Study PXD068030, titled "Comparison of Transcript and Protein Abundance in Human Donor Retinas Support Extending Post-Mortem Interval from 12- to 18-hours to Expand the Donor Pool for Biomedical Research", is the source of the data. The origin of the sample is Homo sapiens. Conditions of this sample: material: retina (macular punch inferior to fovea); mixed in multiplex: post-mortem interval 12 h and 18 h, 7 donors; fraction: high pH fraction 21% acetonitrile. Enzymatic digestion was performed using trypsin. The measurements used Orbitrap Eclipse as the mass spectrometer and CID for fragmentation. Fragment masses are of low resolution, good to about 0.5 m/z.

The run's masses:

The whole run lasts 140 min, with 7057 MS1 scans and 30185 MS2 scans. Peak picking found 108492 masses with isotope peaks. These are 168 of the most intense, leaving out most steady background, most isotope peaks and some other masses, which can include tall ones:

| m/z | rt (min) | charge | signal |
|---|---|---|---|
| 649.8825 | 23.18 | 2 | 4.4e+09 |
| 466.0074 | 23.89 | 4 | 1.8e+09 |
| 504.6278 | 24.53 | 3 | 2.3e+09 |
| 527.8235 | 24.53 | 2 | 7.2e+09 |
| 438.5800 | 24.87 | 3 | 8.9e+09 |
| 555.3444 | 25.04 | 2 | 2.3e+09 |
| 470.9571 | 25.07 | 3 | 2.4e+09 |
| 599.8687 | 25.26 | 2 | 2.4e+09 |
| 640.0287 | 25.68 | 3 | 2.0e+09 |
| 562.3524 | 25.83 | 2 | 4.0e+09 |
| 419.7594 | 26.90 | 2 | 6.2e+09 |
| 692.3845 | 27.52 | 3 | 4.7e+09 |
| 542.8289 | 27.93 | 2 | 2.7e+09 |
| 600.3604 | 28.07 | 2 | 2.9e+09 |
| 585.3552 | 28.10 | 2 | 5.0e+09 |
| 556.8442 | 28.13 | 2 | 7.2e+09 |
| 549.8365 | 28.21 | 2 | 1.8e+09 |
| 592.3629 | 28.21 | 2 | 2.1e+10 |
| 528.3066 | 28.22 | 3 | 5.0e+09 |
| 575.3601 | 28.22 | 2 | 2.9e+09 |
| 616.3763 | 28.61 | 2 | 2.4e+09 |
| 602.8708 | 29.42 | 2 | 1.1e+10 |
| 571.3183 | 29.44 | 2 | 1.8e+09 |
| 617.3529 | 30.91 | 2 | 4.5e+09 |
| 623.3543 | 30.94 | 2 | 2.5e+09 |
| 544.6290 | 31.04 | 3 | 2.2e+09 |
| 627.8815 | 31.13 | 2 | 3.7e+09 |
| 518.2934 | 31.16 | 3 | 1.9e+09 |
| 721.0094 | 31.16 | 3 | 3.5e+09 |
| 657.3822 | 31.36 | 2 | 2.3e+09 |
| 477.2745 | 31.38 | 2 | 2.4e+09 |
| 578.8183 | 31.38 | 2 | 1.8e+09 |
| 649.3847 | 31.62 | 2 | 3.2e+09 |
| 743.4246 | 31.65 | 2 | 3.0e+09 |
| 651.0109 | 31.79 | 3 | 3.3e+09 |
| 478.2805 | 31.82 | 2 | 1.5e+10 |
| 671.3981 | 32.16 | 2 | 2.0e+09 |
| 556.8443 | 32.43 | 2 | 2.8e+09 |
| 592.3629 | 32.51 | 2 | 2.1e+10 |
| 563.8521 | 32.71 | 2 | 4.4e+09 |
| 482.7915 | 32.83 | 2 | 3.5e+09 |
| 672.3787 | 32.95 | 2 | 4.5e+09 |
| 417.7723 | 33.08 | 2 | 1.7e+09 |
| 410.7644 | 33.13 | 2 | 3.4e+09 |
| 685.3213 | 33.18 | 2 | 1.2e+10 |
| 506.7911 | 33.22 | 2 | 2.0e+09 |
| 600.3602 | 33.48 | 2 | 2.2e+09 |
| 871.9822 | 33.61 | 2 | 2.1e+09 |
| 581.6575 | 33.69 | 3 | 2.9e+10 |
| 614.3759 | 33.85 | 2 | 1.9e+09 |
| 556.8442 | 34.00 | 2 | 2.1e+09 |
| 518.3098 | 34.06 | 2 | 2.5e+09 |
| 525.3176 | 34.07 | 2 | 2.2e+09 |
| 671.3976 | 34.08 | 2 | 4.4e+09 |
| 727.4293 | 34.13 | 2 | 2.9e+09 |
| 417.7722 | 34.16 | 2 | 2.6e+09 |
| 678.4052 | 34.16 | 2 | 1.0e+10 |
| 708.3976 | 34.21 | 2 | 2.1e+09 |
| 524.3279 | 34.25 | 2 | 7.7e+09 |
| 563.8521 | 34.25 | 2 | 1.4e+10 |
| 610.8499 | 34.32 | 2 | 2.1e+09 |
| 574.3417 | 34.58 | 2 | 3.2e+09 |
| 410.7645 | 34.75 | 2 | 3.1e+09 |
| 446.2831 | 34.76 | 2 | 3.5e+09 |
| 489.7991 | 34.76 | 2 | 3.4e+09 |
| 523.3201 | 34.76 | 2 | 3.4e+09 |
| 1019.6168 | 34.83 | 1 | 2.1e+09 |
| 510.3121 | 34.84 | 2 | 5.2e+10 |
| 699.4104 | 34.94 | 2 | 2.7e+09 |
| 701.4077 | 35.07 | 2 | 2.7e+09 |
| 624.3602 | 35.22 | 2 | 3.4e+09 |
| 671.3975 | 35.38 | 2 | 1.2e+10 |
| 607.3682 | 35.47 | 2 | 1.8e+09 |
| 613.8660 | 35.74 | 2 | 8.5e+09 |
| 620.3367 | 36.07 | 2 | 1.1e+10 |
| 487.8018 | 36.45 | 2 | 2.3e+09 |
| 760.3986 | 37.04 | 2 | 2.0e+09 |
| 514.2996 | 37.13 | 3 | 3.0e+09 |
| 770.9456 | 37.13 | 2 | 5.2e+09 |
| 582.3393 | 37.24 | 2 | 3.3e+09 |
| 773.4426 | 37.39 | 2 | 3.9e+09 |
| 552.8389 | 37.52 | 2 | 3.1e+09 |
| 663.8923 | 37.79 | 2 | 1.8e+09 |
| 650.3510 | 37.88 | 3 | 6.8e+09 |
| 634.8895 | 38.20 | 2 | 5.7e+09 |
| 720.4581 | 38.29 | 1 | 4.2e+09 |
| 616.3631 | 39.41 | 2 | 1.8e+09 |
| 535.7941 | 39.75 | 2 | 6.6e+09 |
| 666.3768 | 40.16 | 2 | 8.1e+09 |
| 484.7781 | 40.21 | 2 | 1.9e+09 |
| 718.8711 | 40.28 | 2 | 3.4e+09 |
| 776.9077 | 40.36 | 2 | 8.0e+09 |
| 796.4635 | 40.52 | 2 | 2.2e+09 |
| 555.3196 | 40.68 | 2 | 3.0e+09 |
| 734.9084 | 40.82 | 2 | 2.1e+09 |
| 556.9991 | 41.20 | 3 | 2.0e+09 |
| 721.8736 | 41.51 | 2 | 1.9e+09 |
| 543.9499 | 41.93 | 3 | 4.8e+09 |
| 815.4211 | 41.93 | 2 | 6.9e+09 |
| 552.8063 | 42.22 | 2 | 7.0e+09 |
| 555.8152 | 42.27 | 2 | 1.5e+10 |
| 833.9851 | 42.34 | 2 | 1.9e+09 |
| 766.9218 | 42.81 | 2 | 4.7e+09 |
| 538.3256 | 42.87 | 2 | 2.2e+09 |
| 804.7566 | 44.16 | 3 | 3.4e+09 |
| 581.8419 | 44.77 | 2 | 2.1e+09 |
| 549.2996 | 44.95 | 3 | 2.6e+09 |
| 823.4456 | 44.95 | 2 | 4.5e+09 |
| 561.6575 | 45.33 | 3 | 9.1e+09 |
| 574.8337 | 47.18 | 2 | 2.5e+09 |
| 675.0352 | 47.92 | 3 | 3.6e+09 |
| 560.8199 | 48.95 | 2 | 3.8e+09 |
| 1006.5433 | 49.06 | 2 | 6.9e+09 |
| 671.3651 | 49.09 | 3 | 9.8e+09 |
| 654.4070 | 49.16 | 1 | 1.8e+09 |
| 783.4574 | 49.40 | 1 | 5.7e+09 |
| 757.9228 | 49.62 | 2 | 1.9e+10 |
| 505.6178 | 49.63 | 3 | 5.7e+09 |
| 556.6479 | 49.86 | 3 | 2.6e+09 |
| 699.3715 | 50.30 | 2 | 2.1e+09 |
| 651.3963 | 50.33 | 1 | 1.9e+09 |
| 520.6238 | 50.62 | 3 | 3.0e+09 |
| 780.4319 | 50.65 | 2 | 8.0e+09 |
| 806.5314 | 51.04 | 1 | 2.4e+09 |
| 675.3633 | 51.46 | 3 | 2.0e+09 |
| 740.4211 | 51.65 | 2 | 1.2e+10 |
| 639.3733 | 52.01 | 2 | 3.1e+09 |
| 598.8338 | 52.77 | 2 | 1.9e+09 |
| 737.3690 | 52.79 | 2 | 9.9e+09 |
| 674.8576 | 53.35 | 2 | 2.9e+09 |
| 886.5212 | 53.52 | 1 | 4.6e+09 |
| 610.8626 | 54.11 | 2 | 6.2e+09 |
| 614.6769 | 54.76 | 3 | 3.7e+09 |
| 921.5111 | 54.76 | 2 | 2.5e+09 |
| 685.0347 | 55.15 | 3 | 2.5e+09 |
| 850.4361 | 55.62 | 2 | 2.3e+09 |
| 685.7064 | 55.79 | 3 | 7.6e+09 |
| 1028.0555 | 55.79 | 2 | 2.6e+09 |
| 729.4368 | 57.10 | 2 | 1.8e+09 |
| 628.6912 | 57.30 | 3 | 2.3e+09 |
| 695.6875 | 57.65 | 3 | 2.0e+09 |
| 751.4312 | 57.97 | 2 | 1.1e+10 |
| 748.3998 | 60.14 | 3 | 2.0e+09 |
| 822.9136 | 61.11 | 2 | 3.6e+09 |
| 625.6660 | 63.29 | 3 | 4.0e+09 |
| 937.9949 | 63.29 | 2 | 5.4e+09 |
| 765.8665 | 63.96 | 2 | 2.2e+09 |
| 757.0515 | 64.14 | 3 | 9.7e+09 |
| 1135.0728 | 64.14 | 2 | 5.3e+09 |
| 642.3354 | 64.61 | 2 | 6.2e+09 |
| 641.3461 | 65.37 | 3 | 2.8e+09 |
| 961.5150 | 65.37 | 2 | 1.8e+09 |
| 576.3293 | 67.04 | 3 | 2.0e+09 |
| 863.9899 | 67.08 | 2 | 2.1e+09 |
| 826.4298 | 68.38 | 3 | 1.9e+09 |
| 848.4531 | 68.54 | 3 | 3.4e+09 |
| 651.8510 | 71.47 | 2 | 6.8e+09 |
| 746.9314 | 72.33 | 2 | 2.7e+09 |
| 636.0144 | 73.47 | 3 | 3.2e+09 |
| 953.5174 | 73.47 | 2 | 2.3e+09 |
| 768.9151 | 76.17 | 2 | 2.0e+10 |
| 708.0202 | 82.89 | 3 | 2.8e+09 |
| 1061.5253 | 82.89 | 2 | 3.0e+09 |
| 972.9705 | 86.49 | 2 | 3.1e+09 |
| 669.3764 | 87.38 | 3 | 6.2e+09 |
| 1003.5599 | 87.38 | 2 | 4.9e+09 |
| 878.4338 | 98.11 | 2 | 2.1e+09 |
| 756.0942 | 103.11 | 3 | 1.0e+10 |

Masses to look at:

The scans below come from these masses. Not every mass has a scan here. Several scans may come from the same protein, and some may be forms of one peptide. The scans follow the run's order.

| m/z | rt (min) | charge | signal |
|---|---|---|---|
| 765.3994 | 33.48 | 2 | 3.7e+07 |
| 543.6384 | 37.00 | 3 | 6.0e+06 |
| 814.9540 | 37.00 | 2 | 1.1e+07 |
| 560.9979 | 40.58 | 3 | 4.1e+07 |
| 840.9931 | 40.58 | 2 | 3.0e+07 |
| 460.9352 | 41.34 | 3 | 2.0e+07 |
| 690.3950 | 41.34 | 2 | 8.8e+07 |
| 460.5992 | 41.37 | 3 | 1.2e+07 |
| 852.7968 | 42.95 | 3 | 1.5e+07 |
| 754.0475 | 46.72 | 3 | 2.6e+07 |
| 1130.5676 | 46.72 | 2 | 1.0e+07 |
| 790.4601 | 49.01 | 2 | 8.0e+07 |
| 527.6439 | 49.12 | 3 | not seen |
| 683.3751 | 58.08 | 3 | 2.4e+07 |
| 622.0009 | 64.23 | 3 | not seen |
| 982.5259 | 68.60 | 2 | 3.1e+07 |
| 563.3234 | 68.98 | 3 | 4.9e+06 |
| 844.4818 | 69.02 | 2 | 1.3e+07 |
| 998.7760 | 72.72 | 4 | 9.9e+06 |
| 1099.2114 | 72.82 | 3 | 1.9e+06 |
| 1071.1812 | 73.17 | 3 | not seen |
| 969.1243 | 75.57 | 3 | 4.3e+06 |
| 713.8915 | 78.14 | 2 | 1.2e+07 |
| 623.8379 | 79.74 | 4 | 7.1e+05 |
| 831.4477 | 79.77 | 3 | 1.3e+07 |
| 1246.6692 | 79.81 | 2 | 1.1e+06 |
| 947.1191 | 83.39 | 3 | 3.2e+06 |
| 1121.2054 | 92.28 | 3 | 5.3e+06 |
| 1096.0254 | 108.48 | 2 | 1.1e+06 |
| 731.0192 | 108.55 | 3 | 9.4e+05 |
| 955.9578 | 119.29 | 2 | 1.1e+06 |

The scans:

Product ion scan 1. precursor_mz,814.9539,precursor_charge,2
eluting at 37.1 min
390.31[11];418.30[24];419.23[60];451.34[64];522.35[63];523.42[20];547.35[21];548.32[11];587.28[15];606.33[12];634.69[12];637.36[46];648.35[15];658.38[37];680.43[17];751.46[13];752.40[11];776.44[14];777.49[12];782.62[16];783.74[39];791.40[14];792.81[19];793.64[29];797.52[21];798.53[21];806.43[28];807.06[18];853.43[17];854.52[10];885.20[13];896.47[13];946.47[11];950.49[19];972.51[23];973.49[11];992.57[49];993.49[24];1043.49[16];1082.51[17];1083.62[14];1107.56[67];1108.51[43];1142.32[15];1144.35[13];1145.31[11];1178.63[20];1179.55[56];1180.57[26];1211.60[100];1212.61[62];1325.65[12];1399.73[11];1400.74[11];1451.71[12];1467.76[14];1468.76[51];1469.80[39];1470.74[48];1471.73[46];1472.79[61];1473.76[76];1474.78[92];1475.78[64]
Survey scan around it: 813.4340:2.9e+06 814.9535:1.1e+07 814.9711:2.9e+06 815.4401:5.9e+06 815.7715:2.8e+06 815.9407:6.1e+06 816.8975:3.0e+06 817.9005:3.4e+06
Best candidate: [+304.2071]-LETQTDDAK[+304.2071]
Probability: 0.99
Protein: WD repeat-containing protein 35 (WDR35, Q9P2L0)
Labelled peaks: 1211.60 y8, 1107.56 b7, 451.34 y1, 522.35 y2, 1212.61 y8 M+1, 992.57 b6, 637.36 y3, 1108.51 b7 M+1, 993.49 b6 M+1, 418.30 b1, 547.35 b2, 1178.63 b8, 523.42 y2 M+1, 1082.51 y7, 853.43 y5, 648.35 b3, 1083.62 y7 M+1, 776.44 b4, 606.33 y8²⁺, 752.40 y4, 390.31 a1, 854.52 y5 M+1

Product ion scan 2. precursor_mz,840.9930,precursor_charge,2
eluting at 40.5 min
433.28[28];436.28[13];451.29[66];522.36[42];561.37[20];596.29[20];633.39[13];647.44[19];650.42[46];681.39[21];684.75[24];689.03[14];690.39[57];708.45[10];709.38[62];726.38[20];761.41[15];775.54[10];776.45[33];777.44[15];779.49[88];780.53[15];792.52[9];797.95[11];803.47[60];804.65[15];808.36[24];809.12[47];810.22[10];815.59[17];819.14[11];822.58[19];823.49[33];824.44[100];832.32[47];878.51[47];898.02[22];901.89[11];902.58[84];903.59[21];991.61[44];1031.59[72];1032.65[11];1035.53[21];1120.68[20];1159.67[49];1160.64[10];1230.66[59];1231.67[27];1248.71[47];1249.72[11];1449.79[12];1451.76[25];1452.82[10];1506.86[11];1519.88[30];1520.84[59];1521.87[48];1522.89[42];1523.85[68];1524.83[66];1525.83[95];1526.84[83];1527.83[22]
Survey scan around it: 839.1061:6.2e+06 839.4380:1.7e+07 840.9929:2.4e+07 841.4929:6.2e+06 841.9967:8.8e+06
Best candidate: [+304.2071]-QQELVEQAK[+304.2071]
Probability: 0.99
Protein: Cyclic nucleotide-gated channel beta-1 (CNGB1, Q14028)
Labelled peaks: 779.49 y4, 902.58 b5, 1031.59 b6, 451.29 y1, 803.47 b4, 1230.66 b8, 690.39 b3, 1159.67 b7, 832.32 precursor-H2O²⁺, 1248.71 y8, 878.51 y5, 650.42 y3, 991.61 y6, 522.36 y2, 433.28 b1, 903.59 b5 M+1, 561.37 b2, 1120.68 y7, 761.41 y4-H2O, 780.53 y4 M+1, 804.65 b4 M+1, 633.39 y3-NH3, 1249.72 y8 M+1, 1032.65 b6 M+1, 1160.64 b7 M+1

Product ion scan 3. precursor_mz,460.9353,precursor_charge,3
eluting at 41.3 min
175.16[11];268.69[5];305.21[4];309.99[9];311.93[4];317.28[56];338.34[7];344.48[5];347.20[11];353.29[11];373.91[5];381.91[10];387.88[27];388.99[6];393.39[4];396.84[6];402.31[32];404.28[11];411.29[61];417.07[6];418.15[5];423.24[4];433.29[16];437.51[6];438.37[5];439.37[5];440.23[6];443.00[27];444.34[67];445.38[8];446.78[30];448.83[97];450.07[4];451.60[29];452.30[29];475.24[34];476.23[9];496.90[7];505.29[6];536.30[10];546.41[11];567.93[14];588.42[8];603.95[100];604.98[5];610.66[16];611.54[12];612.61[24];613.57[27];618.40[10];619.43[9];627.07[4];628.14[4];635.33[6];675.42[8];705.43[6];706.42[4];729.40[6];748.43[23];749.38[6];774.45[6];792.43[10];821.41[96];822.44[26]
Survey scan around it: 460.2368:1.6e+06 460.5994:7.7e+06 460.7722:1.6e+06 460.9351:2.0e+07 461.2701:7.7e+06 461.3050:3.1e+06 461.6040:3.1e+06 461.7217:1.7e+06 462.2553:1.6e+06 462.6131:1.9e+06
Best candidate: [+304.2071]-AELSSLQTAR isolated at M+1
Probability: 0.75
Protein: Myosin-14 (MYH14, Q7Z406), if the peptide is right
Labelled peaks: 444.34 b6-H2O²⁺, 475.24 y4, 387.88 b5-H2O²⁺, 567.93 b8²⁺, 175.16 y1, 347.20 y3, 618.40 b3, 381.91 y7²⁺, 792.43 b5, 476.23 y4 M+1, 675.42 y6, 588.42 y5, 338.34 y6²⁺, 705.43 b4, 774.45 b5-H2O, 396.84 b5²⁺, 505.29 b2

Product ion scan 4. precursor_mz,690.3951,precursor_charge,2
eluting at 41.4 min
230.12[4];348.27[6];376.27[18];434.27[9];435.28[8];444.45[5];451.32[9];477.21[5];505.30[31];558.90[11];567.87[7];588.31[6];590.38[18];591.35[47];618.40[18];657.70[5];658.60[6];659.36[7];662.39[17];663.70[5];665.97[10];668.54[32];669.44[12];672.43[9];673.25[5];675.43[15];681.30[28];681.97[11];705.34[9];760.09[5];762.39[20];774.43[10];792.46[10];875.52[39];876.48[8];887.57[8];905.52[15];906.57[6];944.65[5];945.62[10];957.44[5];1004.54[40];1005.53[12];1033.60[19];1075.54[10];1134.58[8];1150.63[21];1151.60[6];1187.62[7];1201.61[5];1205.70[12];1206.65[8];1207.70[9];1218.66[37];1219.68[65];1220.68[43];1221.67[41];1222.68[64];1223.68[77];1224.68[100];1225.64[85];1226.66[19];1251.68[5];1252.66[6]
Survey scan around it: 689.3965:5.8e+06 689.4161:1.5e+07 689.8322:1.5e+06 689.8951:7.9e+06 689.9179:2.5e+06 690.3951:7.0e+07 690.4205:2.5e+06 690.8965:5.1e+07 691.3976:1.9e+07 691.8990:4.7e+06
Best candidate: [+304.2071]-AELSSLQTAR
Probability: 0.99
Protein: Myosin-14 (MYH14, Q7Z406)
Labelled peaks: 1004.54 y9, 875.52 y8, 505.30 b2, 681.30 precursor-H2O²⁺, 762.39 y7, 1033.60 b7, 376.27 b1, 590.38 a3, 618.40 b3, 905.52 b6, 675.43 y6, 1005.53 y9 M+1, 1205.70 b9, 792.46 b5, 774.43 b5-H2O, 705.34 b4, 876.48 y8 M+1, 1206.65 b9 M+1, 887.57 b6-H2O, 1134.58 b8, 1187.62 b9-H2O, 906.57 b6 M+1, 588.31 y5, 348.27 a1, 477.21 a2

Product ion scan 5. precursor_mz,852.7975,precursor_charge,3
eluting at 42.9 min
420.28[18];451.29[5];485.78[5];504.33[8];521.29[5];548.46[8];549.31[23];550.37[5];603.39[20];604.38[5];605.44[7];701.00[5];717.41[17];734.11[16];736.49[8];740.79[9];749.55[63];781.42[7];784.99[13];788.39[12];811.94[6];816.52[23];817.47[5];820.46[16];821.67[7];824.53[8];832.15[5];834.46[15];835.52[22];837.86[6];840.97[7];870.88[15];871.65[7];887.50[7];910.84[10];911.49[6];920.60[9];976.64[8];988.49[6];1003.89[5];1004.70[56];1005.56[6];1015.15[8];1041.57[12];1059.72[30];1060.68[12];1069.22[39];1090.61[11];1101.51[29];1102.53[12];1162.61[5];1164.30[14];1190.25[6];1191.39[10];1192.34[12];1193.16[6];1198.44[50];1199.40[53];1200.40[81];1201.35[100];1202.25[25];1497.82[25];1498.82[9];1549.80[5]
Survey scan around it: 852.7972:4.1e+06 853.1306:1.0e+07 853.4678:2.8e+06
Best candidate: [+304.2071]-DEPAVATAPPGRPQEMGPK[+304.2071]
Probability: 0.99
Protein: a variant or close relative of Cyclic nucleotide-gated channel beta-1 (CNGB1, Q14028)
Labelled peaks: 749.55 y11²⁺, 1004.70 y17²⁺, 1069.22 y18²⁺, 1059.72 b8, 1497.82 y11, 549.31 b2, 816.52 b5, 835.52 y13²⁺, 420.28 b1, 717.41 b4, 734.11 b12²⁺, 870.88 y14²⁺, 784.99 y12²⁺, 1041.57 b8-H2O, 1060.68 b8 M+1, 1090.61 y7, 910.84 b15²⁺, 1498.82 y11 M+1, 920.60 y15²⁺, 548.46 y2, 736.49 y4, 605.44 y3, 887.50 b6, 988.49 b7, 451.29 y1, 521.29 a2, 817.47 b5 M+1, 701.00 y10²⁺, 550.37 b2 M+1

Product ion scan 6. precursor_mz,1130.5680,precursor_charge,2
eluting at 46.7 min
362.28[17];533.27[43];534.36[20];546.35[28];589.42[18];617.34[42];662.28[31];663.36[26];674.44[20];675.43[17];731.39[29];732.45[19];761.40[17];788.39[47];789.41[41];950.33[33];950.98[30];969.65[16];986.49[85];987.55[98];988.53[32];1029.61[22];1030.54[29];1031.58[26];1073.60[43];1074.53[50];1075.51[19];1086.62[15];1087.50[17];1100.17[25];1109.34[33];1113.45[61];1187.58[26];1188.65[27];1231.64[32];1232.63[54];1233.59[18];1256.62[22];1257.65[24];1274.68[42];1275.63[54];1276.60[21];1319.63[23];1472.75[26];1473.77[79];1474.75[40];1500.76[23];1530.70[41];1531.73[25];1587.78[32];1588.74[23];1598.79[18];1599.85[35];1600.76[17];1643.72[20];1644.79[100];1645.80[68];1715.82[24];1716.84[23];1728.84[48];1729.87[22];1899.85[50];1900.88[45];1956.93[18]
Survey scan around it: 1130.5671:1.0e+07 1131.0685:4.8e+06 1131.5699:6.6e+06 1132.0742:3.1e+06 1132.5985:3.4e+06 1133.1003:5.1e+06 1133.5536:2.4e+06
Best candidate: [+304.2071]-GPSAGGGPGSGTSPQVEWTAR
Probability: 0.99
Protein: Myosin-14 (MYH14, Q7Z406)
Labelled peaks: 986.49 y8, 788.39 b7, 533.27 y4, 1073.60 y9, 617.34 b4, 1274.68 b13, 950.33 y20²⁺, 1231.64 y11, 662.28 y5, 731.39 b6, 546.35 b3, 1187.58 b12, 1472.75 y14, 1256.62 b13-H2O, 1029.61 b10, 1643.72 y17, 674.44 b5, 534.36 y4 M+1, 589.42 a4, 1598.79 b16, 761.40 y6, 362.28 b1, 1086.62 b11

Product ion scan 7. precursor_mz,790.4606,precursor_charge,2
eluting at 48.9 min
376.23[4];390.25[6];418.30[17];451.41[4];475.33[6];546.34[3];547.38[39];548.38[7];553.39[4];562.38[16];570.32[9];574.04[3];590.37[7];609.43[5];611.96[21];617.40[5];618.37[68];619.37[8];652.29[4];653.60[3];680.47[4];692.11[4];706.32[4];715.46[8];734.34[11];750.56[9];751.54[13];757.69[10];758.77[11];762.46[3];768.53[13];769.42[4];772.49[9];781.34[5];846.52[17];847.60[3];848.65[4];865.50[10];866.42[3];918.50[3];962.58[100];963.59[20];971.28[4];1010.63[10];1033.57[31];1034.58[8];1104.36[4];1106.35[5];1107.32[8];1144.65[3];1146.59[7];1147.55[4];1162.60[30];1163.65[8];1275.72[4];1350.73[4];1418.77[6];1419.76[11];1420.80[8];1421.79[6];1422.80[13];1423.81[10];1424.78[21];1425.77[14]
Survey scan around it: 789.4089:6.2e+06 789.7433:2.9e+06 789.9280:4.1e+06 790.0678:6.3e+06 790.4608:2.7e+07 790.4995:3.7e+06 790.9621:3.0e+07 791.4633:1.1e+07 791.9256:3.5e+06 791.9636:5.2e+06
Best candidate: [+304.2071]-LEAPPPTPGQLR
Probability: 0.99
Protein: Transmembrane protein 65 (TMEM65, Q6PI78)
Labelled peaks: 962.58 y9, 618.37 b3, 547.38 b2, 1033.57 y10, 1162.60 y11, 963.59 y9 M+1, 418.30 b1, 768.53 y7, 865.50 y8, 1010.63 b7, 570.32 y5, 715.46 b4, 1034.58 y10 M+1, 619.37 b3 M+1, 1163.65 y11 M+1, 590.37 a3, 548.38 b2 M+1, 1146.59 b9-H2O, 390.25 a1, 1147.55 b9-H2O M+1, 769.42 y7 M+1, 1275.72 b10-NH3, 553.39 y5-NH3, 1144.65 y11-H2O, 866.42 y8 M+1

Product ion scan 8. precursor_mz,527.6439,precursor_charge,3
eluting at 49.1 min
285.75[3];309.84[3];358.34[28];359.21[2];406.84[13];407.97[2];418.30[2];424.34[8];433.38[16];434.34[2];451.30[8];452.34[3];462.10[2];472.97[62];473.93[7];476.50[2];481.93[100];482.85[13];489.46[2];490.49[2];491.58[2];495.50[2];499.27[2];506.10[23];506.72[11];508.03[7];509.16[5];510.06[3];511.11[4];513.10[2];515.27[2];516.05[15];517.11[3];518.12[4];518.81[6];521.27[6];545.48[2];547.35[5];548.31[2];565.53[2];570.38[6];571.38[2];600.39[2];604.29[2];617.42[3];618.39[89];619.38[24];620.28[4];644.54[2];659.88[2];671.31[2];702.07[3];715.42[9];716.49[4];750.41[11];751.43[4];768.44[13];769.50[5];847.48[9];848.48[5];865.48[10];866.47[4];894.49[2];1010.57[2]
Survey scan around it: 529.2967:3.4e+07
Best candidate: [+304.2071]-LEAPPPTPGQLR isolated at M+1
Probability: 0.99
Protein: Transmembrane protein 65 (TMEM65, Q6PI78)
Labelled peaks: 481.93 y9²⁺, 618.39 b3, 472.97 y9-H2O²⁺, 358.34 b4²⁺, 619.38 b3 M+1, 506.10 b7²⁺, 433.38 y8²⁺, 768.44 y7, 406.84 b5²⁺, 750.41 y7-H2O, 865.48 y8, 847.48 y8-H2O, 715.42 b4, 424.34 y8-H2O²⁺, 570.38 y5, 769.50 y7 M+1, 547.35 b2, 866.47 y8 M+1, 716.49 b4 M+1, 285.75 y5²⁺, 600.39 b3-H2O, 571.38 y5 M+1, 1010.57 b7, 548.31 b2 M+1

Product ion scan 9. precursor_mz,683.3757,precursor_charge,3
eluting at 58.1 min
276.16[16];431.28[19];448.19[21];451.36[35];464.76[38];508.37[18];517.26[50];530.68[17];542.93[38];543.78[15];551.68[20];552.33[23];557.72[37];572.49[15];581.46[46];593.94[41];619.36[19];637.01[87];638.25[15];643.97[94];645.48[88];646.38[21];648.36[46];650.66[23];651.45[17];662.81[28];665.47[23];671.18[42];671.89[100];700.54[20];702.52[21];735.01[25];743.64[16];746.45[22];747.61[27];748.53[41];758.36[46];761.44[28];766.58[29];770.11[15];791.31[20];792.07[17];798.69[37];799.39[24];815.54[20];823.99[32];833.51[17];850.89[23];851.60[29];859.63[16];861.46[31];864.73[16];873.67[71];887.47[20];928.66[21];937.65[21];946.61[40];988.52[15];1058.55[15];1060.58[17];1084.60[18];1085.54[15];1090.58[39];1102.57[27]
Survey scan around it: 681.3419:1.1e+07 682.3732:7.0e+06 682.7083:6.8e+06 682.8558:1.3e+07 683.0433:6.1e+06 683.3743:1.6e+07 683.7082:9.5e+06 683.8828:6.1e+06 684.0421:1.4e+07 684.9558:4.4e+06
Best candidate: [+304.2071]-R[+0.9840]NLGSINTELQDVQR
Probability: 0.90
Close rivals: [+304.2071]-RN[+0.9840]LGSINTELQDVQR - 0.05
The site of the modification is ambiguous.
Protein: Vesicle-trafficking protein SEC22b (SEC22B, O75396)
Labelled peaks (top candidate): 645.48 y5, 873.67 b13²⁺, 517.26 y4, 758.36 y6, 581.46 b8²⁺, 946.61 b6, 823.99 b12²⁺, 766.58 b11²⁺, 1102.57 y9, 746.45 b4, 928.66 b6-H2O or b14-H2O²⁺, 646.38 y5 M+1, 937.65 b14²⁺, 702.52 b10²⁺, 887.47 y7, 551.68 y9²⁺, 833.51 b5, 530.68 b7²⁺, 1060.58 b7, 864.73 b13-H2O²⁺, 572.49 b8-H2O²⁺, 988.52 y8

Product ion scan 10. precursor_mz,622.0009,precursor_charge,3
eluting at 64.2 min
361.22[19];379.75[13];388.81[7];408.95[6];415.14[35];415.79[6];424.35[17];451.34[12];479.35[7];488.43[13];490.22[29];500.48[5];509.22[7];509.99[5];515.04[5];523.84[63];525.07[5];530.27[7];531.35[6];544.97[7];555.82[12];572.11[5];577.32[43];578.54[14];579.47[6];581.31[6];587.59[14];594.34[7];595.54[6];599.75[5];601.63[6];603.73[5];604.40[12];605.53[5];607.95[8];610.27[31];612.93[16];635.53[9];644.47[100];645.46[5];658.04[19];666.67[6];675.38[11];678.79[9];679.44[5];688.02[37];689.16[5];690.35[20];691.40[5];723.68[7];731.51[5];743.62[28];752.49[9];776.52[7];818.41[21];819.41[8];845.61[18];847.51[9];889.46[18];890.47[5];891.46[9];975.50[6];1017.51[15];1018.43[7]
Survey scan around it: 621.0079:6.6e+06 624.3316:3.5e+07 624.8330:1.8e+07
Best candidate: [+304.2071]-ELQTAQAQLSEWR
Probability: 0.99
Protein: Myosin-14 (MYH14, Q7Z406)
Labelled peaks: 644.47 b9²⁺, 523.84 b7²⁺, 577.32 y4, 688.02 b10²⁺, 490.22 y3, 743.62 b11-H2O²⁺, 818.41 y6, 690.35 y5, 361.22 y2, 889.46 y7, 845.61 b12²⁺, 424.35 b5²⁺, 1017.51 y8, 488.43 b6²⁺, 675.38 b3, 847.51 b5, 635.53 b9-H2O²⁺, 752.49 b11²⁺, 819.41 y6 M+1, 776.52 b4, 544.97 y9²⁺, 1018.43 y8 M+1, 509.22 y8²⁺, 975.50 b6, 691.40 y5 M+1, 890.47 y7 M+1

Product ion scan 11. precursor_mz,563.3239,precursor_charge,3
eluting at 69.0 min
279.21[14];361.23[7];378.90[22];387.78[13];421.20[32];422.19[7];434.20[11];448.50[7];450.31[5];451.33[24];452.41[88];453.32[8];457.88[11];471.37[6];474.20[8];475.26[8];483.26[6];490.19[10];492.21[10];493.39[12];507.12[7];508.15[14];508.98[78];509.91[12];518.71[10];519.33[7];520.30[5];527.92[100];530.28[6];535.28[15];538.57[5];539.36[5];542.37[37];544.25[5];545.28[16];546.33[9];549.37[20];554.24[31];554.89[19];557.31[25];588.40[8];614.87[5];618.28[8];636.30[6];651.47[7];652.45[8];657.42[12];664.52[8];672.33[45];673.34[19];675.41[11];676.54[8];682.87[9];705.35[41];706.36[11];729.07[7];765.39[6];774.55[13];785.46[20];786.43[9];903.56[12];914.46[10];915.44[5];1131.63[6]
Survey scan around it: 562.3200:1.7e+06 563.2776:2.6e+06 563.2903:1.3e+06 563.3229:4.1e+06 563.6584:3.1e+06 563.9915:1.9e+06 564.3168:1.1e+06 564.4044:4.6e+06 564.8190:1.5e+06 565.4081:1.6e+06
Best candidate: [+304.2071]-AVLSVELDPVEGR
Probability: 0.99
Protein: E3 ubiquitin-protein ligase RNF123 (RNF123, Q5XPI4)
Labelled peaks: 452.41 b6²⁺, 508.98 b7²⁺, 672.33 y6, 557.31 y5, 785.46 y7, 673.34 y6 M+1, 279.21 y5²⁺, 774.55 b5, 903.56 b6, 675.41 b4, 457.88 y8²⁺, 914.46 y8, 786.43 y7 M+1, 588.40 b3, 475.26 b2, 664.52 b10²⁺, 729.07 b11²⁺, 361.23 y3, 1131.63 b8, 539.36 y5-H2O, 614.87 b9²⁺, 915.44 y8 M+1

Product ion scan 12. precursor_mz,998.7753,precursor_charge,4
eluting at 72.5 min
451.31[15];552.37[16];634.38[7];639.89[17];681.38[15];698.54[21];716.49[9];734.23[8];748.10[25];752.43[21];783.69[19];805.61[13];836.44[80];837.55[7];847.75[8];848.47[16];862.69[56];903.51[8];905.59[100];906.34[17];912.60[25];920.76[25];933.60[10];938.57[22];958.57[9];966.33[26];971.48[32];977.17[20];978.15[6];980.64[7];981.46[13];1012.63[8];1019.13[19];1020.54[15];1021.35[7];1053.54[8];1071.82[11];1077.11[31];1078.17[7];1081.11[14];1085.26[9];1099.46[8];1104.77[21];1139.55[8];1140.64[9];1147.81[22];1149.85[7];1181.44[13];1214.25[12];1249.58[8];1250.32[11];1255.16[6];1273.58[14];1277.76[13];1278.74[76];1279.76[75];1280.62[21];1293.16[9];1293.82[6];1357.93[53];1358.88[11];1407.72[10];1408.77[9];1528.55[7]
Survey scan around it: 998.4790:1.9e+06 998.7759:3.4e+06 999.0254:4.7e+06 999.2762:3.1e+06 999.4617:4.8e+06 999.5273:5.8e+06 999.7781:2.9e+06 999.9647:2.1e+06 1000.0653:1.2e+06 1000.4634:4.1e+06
Best candidate: [+304.2071]-AK[+304.2071]EEAEEVAEEEAEK[+304.2071]EPQDWAETK[+304.2071]
Probability: 0.99
Protein: Cyclic nucleotide-gated channel beta-1 (CNGB1, Q14028)
Labelled peaks: 905.59 b16³⁺, 1278.74 y8, 1279.76 y8 M+1, 862.69 b15³⁺, 1357.93 b16²⁺, 1077.11 b14²⁺, 748.10 b8²⁺, 912.60 b11²⁺, 1147.81 b22³⁺, 938.57 y5, 698.54 b7²⁺, 1104.77 b21³⁺, 752.43 y4, 977.17 b12²⁺, 783.69 b9²⁺, 639.89 y8²⁺, 552.37 y2, 451.31 y1, 681.38 y3, 1020.54 y12²⁺, 1081.11 b20³⁺, 1181.44 y7 or b23³⁺, 1214.25 y15²⁺, 1407.72 y9, 1140.64 y14-H2O²⁺, 1293.16 b15²⁺, 1408.77 y9 M+1, 1085.26 y13²⁺, 1012.63 b13²⁺, 1053.54 y6, 1149.85 y14²⁺, 980.64 b18³⁺

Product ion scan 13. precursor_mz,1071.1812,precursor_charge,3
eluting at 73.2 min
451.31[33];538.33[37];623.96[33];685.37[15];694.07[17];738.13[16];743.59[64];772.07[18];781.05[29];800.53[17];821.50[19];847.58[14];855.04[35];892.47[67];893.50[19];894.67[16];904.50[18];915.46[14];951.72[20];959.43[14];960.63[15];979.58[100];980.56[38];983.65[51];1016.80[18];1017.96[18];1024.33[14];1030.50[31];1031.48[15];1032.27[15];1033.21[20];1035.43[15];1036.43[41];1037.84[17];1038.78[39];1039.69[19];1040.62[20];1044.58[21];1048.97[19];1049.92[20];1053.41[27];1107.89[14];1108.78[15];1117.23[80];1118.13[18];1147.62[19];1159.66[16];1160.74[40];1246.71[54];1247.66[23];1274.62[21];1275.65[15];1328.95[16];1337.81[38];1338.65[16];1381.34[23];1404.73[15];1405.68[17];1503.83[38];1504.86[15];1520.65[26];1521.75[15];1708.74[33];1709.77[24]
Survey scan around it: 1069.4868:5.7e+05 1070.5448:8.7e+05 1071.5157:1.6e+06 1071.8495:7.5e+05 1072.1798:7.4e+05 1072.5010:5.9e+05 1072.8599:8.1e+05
Best candidate: [+304.2071]-GISTSAASPAVGTVGMDMDEDDDFSK[+304.2071]
Probability: 0.99
Protein: Apolipoprotein B-100 (APOB, P04114)
Labelled peaks: 979.58 b8, 1117.23 y18²⁺, 892.47 b7, 743.59 b14-H2O²⁺, 1246.71 b11, 983.65 y15²⁺, 1160.74 y19²⁺, 1503.83 b14, 1337.81 b24²⁺, 980.56 b8 M+1, 538.33 y2, 855.04 y12²⁺, 623.96 b11²⁺, 451.31 y1, 1708.74 y12, 1030.50 y6, 781.05 b15²⁺, 1520.65 y10, 1709.77 y12 M+1, 1247.66 b11 M+1, 1381.34 b25²⁺, 1274.62 y8, 1033.21 y16²⁺, 821.50 b6, 1147.62 b10, 893.50 b7 M+1, 772.07 b15-H2O²⁺, 1405.68 y9, 800.53 y4, 694.07 b13-H2O²⁺, 1159.66 y7, 1504.86 b14 M+1, 1521.75 y10 M+1, 1404.73 b13, 685.37 y3, 1275.65 y8 M+1, 1031.48 y6 M+1, 960.63 b18-H2O²⁺, 915.46 y5

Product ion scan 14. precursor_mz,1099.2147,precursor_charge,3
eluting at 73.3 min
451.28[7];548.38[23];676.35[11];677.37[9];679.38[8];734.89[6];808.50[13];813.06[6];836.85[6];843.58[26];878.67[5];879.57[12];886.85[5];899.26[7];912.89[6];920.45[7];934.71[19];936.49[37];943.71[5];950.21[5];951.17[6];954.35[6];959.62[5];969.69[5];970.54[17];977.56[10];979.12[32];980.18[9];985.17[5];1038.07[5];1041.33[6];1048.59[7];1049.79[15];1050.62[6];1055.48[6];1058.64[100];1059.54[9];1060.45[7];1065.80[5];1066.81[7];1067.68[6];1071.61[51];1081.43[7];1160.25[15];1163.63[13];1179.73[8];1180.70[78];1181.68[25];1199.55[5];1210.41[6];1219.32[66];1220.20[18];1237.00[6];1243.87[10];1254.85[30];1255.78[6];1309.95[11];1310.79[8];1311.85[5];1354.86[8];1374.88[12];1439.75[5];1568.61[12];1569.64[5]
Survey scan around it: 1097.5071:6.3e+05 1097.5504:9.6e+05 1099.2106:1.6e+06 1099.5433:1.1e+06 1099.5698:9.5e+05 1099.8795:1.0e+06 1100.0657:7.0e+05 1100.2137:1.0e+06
Best candidate: [+304.2071]-LLEYM[+15.9949]PLPPEEAEN[+0.9840]GENAGNEEPK[+304.2071]
Probability: 0.45
Close rivals: [+304.2071]-LLEYM[+15.9949]PLPPEEAENGEN[+0.9840]AGNEEPK[+304.2071] - 0.40
The site of the modification is ambiguous.
Protein: Apoptosis inhibitor 5 (API5, Q9BZZ5)
Labelled peaks (top candidate): 1058.64 y17²⁺, 1180.70 b7, 843.58 b12-H2O²⁺, 1181.68 b7 M+1, 548.38 y2, 970.54 b5, 1160.25 b18²⁺, 1163.63 y19²⁺, 1374.88 b9 or b22²⁺, 977.56 y6, 1179.73 b19-H2O²⁺, 920.45 y5, 1048.59 y7, 451.28 y1, 1439.75 y23²⁺, 959.62 y6-H2O

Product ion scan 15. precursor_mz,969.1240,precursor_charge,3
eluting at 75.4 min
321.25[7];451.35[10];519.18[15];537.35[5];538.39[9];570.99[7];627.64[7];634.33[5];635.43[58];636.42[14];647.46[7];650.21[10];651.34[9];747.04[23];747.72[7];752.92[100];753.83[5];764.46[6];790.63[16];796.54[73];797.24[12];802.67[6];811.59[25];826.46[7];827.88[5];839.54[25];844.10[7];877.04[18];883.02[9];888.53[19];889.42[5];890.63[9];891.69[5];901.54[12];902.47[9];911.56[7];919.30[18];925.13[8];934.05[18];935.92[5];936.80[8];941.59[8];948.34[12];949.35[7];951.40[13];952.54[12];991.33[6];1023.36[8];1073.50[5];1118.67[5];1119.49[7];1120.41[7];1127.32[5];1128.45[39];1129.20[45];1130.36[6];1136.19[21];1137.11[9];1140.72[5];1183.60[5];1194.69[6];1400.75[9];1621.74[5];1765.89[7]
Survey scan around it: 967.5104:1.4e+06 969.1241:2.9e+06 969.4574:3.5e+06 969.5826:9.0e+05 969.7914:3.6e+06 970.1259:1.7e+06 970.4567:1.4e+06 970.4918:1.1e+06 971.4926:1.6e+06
Best candidate: not identified

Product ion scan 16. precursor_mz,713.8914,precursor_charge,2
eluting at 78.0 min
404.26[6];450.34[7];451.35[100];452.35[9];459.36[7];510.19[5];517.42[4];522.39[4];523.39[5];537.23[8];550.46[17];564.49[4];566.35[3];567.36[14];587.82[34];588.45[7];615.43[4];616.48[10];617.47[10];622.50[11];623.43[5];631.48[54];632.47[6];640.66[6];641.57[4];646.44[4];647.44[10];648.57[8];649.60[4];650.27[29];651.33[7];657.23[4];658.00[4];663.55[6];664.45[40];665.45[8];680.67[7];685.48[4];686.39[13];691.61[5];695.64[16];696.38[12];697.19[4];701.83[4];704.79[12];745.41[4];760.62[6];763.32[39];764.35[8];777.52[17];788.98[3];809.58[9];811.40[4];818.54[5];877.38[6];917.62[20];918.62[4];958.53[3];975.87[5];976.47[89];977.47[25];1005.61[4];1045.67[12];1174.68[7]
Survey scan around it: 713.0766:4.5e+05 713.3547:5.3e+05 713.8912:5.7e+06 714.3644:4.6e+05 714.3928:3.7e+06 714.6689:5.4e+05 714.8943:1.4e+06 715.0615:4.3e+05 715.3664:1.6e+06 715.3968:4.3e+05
Best candidate: [+304.2071]-VIVSDVQESF
Probability: 0.90
Protein: Splicing factor 3B subunit 3 (SF3B3, Q15393)
Labelled peaks: 917.62 b6, 704.79 precursor-H2O²⁺, 1045.67 b7, 616.48 b3, 588.45 a3, 1174.68 b8, 404.26 b1, 818.54 b5, 510.19 y4, 517.42 b2, 685.48 b4-H2O, 918.62 b6 M+1, 811.40 y7, 1005.61 y9-H2O

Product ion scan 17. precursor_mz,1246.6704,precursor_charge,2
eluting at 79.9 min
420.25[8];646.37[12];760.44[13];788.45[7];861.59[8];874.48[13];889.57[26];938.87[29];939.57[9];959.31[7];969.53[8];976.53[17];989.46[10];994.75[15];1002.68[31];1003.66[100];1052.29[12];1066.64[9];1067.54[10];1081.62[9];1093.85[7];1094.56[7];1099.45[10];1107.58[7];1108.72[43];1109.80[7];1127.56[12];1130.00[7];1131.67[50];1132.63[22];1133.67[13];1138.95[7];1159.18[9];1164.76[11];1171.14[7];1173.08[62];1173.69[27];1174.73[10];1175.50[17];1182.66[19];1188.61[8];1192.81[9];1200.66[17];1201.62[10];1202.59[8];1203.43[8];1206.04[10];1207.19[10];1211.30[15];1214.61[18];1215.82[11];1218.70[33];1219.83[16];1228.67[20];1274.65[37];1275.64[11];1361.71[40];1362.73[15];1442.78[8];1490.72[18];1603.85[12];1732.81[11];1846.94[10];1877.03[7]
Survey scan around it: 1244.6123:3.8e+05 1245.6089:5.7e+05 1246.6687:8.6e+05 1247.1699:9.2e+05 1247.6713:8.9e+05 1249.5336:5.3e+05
Best candidate: [+304.2071]-DLLNELESPK[+304.2071]EEPIEE
Probability: 0.99
Protein: WD repeat-containing protein 11 (WDR11, Q9BZH6)
Labelled peaks: 1003.66 b12²⁺, 1173.08 b15²⁺, 1131.67 b7, 1108.72 b14²⁺, 1361.71 y9, 1274.65 y8, 1218.70 b8, 1002.68 b6, 889.57 b5, 1132.63 b7 M+1, 1490.72 y10, 1200.66 b8-H2O, 1219.83 b8 M+1, 1362.73 y9 M+1, 760.44 b4, 1052.29 b13²⁺, 1603.85 y11, 646.37 b3, 1732.81 y12, 1275.64 y8 M+1, 1846.94 y13, 420.25 b1, 861.59 a5, 1877.03 b11

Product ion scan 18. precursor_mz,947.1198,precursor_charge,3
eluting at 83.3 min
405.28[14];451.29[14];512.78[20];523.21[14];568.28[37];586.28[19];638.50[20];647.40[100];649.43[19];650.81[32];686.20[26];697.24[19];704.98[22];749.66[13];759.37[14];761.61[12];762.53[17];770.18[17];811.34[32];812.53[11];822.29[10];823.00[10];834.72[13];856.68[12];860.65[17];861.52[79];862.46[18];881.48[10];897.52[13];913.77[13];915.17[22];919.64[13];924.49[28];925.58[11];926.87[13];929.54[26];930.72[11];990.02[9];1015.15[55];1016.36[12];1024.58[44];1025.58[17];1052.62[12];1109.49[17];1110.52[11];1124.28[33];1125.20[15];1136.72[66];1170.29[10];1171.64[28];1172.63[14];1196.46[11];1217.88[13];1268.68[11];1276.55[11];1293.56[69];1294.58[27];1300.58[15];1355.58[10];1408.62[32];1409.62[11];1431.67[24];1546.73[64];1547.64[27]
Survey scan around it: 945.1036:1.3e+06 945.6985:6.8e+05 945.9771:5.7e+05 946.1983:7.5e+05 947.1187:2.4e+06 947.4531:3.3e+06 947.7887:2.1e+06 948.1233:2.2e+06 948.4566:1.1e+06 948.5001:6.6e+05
Best candidate: [+304.2071]-TGGELVYFEMDPSGQLNEYTER
Probability: 0.99
Protein: Splicing factor 3B subunit 3 (SF3B3, Q15393)
Labelled peaks: 647.40 y11²⁺, 861.52 b6, 1293.56 y11, 1136.72 b18²⁺, 1546.73 b11, 1015.15 b16²⁺, 1024.58 b7, 568.28 y4, 811.34 y6, 650.81 b9²⁺, 1408.62 y12, 1171.64 b8, 924.49 y7, 1294.58 y11 M+1, 1547.64 b11 M+1, 1431.67 b10, 704.98 y12²⁺, 697.24 y5, 649.43 b4, 862.46 b6 M+1, 1109.49 y9, 770.18 y13²⁺, 1025.58 b7 M+1, 762.53 b5, 1300.58 b9, 1172.63 b8 M+1, 405.28 y3, 834.72 y14²⁺, 1217.88 y21²⁺ or b19²⁺, 1052.62 y8, 812.53 y6 M+1, 1196.46 y10, 1268.68 b20²⁺, 1409.62 y12 M+1, 1110.52 y9 M+1, 1276.55 y11-NH3, 925.58 y7 M+1, 822.29 b12²⁺, 990.02 y16²⁺

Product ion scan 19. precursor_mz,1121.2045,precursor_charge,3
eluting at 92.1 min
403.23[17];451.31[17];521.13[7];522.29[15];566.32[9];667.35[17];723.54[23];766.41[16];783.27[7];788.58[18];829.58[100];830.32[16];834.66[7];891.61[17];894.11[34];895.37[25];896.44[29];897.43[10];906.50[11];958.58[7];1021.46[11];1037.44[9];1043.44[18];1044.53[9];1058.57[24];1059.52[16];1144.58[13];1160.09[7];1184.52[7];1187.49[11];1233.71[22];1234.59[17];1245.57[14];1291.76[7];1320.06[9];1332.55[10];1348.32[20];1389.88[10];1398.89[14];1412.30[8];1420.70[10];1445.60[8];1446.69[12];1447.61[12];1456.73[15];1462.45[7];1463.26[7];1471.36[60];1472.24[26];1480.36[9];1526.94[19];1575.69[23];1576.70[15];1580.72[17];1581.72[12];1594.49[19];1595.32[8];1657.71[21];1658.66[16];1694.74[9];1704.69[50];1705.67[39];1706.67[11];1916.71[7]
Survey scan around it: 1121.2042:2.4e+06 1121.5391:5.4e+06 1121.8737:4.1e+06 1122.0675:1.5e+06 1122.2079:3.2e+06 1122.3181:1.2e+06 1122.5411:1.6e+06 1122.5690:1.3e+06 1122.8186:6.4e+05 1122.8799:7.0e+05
Best candidate: [+304.2071]-SYNNIFTTSNEEPDPDPVQELTYDLR
Probability: 0.99
Protein: WD repeat-containing protein 11 (WDR11, Q9BZH6)
Labelled peaks: 829.58 y14²⁺, 1471.36 b23-H2O²⁺, 1704.69 b12, 1705.67 b12 M+1, 894.11 y15²⁺, 896.44 b5, 723.54 y12²⁺, 1575.69 b11, 1233.71 y21²⁺ or y10, 1657.71 y14, 1348.32 b21²⁺, 1594.49 b25²⁺, 1043.44 b6, 667.35 y5, 403.23 y3, 1658.66 y14 M+1, 522.29 b6²⁺, 1576.70 b11 M+1, 1398.89 b22²⁺, 1245.57 b8, 1144.58 b7, 1447.61 b10 M+1, 1446.69 b10, 1389.88 b22-H2O²⁺, 1332.55 b9, 897.43 b5 M+1, 1037.44 y8, 1480.36 b23²⁺, 1044.53 b6 M+1, 566.32 y4, 1445.60 y12, 1916.71 b14, 1160.09 y20²⁺, 783.27 b4, 958.58 y16²⁺, 1291.76 b20²⁺

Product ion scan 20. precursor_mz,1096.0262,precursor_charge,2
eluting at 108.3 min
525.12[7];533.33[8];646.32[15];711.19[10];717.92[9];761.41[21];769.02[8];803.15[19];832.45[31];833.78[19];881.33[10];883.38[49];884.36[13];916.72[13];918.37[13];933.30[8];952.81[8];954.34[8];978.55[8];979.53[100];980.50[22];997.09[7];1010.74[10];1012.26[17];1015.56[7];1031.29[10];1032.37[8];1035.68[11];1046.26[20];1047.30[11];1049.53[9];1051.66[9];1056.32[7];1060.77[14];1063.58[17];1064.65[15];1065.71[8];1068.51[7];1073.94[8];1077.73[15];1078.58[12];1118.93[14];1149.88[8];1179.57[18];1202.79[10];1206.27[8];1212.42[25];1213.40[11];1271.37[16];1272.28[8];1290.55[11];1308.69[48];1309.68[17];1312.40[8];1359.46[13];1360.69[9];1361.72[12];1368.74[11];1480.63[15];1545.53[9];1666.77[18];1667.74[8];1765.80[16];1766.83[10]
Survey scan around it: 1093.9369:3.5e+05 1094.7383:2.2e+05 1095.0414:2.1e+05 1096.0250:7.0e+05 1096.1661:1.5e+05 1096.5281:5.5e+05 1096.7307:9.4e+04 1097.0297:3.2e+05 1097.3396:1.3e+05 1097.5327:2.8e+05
Best candidate: [+304.2071]-EVIDAFISEN[+0.9840]GWVEDY
Probability: 0.85
Protein: E3 ubiquitin-protein ligase CHIP (STUB1, Q9UNE7)
Labelled peaks: 979.53 b6, 883.38 y7, 1308.69 b9, 832.45 b5, 1212.42 y10, 980.50 b6 M+1, 761.41 b4, 1666.77 b12, 1179.57 b8, 1309.68 b9 M+1, 1012.26 y8, 1765.80 b13, 646.32 b3, 1480.63 b11, 884.36 y7 M+1, 1359.46 y11, 1290.55 b9-H2O, 1213.40 y10 M+1, 1766.83 b13 M+1, 711.19 y5, 1545.53 y13, 1667.74 b12 M+1, 533.33 b2, 525.12 y4

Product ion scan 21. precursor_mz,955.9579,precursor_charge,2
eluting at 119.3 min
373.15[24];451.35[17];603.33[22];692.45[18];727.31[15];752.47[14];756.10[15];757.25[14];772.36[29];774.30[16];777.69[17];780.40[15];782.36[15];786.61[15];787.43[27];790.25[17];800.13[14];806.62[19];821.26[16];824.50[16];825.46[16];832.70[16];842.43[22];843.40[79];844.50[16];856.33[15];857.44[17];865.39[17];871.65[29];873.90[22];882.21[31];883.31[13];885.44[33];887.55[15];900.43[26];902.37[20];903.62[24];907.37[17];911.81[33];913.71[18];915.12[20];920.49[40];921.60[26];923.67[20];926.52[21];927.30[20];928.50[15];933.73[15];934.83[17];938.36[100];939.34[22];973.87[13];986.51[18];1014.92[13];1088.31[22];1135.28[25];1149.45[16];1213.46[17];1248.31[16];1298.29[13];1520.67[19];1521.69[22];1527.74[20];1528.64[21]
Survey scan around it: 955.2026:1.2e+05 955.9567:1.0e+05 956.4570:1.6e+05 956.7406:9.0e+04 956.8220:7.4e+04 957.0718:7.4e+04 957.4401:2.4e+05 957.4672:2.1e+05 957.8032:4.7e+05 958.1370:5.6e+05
Best candidate: no reliable match

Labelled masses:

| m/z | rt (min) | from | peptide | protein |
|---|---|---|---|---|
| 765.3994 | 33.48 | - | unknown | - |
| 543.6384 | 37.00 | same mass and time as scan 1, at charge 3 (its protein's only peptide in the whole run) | [+304.2071]-LETQTDDAK[+304.2071] | WDR35 (rests on one peptide) |
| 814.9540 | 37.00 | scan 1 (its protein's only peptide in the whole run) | [+304.2071]-LETQTDDAK[+304.2071] | WDR35 (rests on one peptide) |
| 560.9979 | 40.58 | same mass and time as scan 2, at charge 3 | [+304.2071]-QQELVEQAK[+304.2071] | CNGB1 |
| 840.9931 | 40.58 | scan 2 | [+304.2071]-QQELVEQAK[+304.2071] | CNGB1 |
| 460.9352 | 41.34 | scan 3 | [+304.2071]-AELSSLQTAR isolated at M+1 (uncertain) | MYH14, if the peptide is right |
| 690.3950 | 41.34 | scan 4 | [+304.2071]-AELSSLQTAR | MYH14 |
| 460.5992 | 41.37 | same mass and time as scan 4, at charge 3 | [+304.2071]-AELSSLQTAR | MYH14 |
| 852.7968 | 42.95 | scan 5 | [+304.2071]-DEPAVATAPPGRPQEMGPK[+304.2071] | a variant or close relative of CNGB1 |
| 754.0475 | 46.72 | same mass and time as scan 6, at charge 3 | [+304.2071]-GPSAGGGPGSGTSPQVEWTAR | MYH14 |
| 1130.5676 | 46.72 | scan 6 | [+304.2071]-GPSAGGGPGSGTSPQVEWTAR | MYH14 |
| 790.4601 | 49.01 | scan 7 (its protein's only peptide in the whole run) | [+304.2071]-LEAPPPTPGQLR | TMEM65 (rests on one peptide) |
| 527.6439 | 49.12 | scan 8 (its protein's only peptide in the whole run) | [+304.2071]-LEAPPPTPGQLR isolated at M+1 | TMEM65 (rests on one peptide) |
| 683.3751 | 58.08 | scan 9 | [+304.2071]-R[+0.9840]NLGSINTELQDVQR (site uncertain) | SEC22B |
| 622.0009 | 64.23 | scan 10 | [+304.2071]-ELQTAQAQLSEWR | MYH14 |
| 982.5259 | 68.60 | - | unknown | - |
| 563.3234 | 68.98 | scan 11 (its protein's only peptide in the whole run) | [+304.2071]-AVLSVELDPVEGR | RNF123 (rests on one peptide) |
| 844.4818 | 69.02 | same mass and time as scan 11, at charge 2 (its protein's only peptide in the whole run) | [+304.2071]-AVLSVELDPVEGR | RNF123 (rests on one peptide) |
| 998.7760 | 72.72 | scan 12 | [+304.2071]-AK[+304.2071]EEAEEVAEEEAEK[+304.2071]EPQDWAETK[+304.2071] | CNGB1 |
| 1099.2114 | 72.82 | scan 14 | [+304.2071]-LLEYM[+15.9949]PLPPEEAEN[+0.9840]GENAGNEEPK[+304.2071] (site uncertain) | API5 |
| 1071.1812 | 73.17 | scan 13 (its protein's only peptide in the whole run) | [+304.2071]-GISTSAASPAVGTVGMDMDEDDDFSK[+304.2071] | APOB (rests on one peptide) |
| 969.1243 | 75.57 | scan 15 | unknown | - |
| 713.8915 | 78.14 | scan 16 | [+304.2071]-VIVSDVQESF | SF3B3 |
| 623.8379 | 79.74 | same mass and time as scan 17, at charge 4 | [+304.2071]-DLLNELESPK[+304.2071]EEPIEE | WDR11 |
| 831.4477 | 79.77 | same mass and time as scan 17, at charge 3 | [+304.2071]-DLLNELESPK[+304.2071]EEPIEE | WDR11 |
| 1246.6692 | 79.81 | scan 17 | [+304.2071]-DLLNELESPK[+304.2071]EEPIEE | WDR11 |
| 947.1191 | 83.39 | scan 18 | [+304.2071]-TGGELVYFEMDPSGQLNEYTER | SF3B3 |
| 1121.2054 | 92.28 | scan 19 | [+304.2071]-SYNNIFTTSNEEPDPDPVQELTYDLR | WDR11 |
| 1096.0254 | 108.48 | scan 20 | [+304.2071]-EVIDAFISEN[+0.9840]GWVEDY | STUB1 |
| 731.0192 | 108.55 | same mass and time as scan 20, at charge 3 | [+304.2071]-EVIDAFISEN[+0.9840]GWVEDY | STUB1 |
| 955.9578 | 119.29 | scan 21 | unknown | - |

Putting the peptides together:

- Scans 2, 5 and 12: 3 peptides of Cyclic nucleotide-gated channel beta-1 (CNGB1, Q14028) or of its close relatives.
- Scans 4, 6 and 10: 3 peptides of Myosin-14 (MYH14, Q7Z406). These scans cover residues 33-53, 1255-1264 and 1382-1394 of its 1995 residues. Scan 3 may belong here too.
- Scans 16 and 18: 2 peptides of Splicing factor 3B subunit 3 (SF3B3, Q15393). These scans cover residues 559-580 and 1000-1009 of its 1217 residues.
- Scans 17 and 19: 2 peptides of WD repeat-containing protein 11 (WDR11, Q9BZH6). These scans cover residues 319-344 and 1209-1224 of its 1224 residues.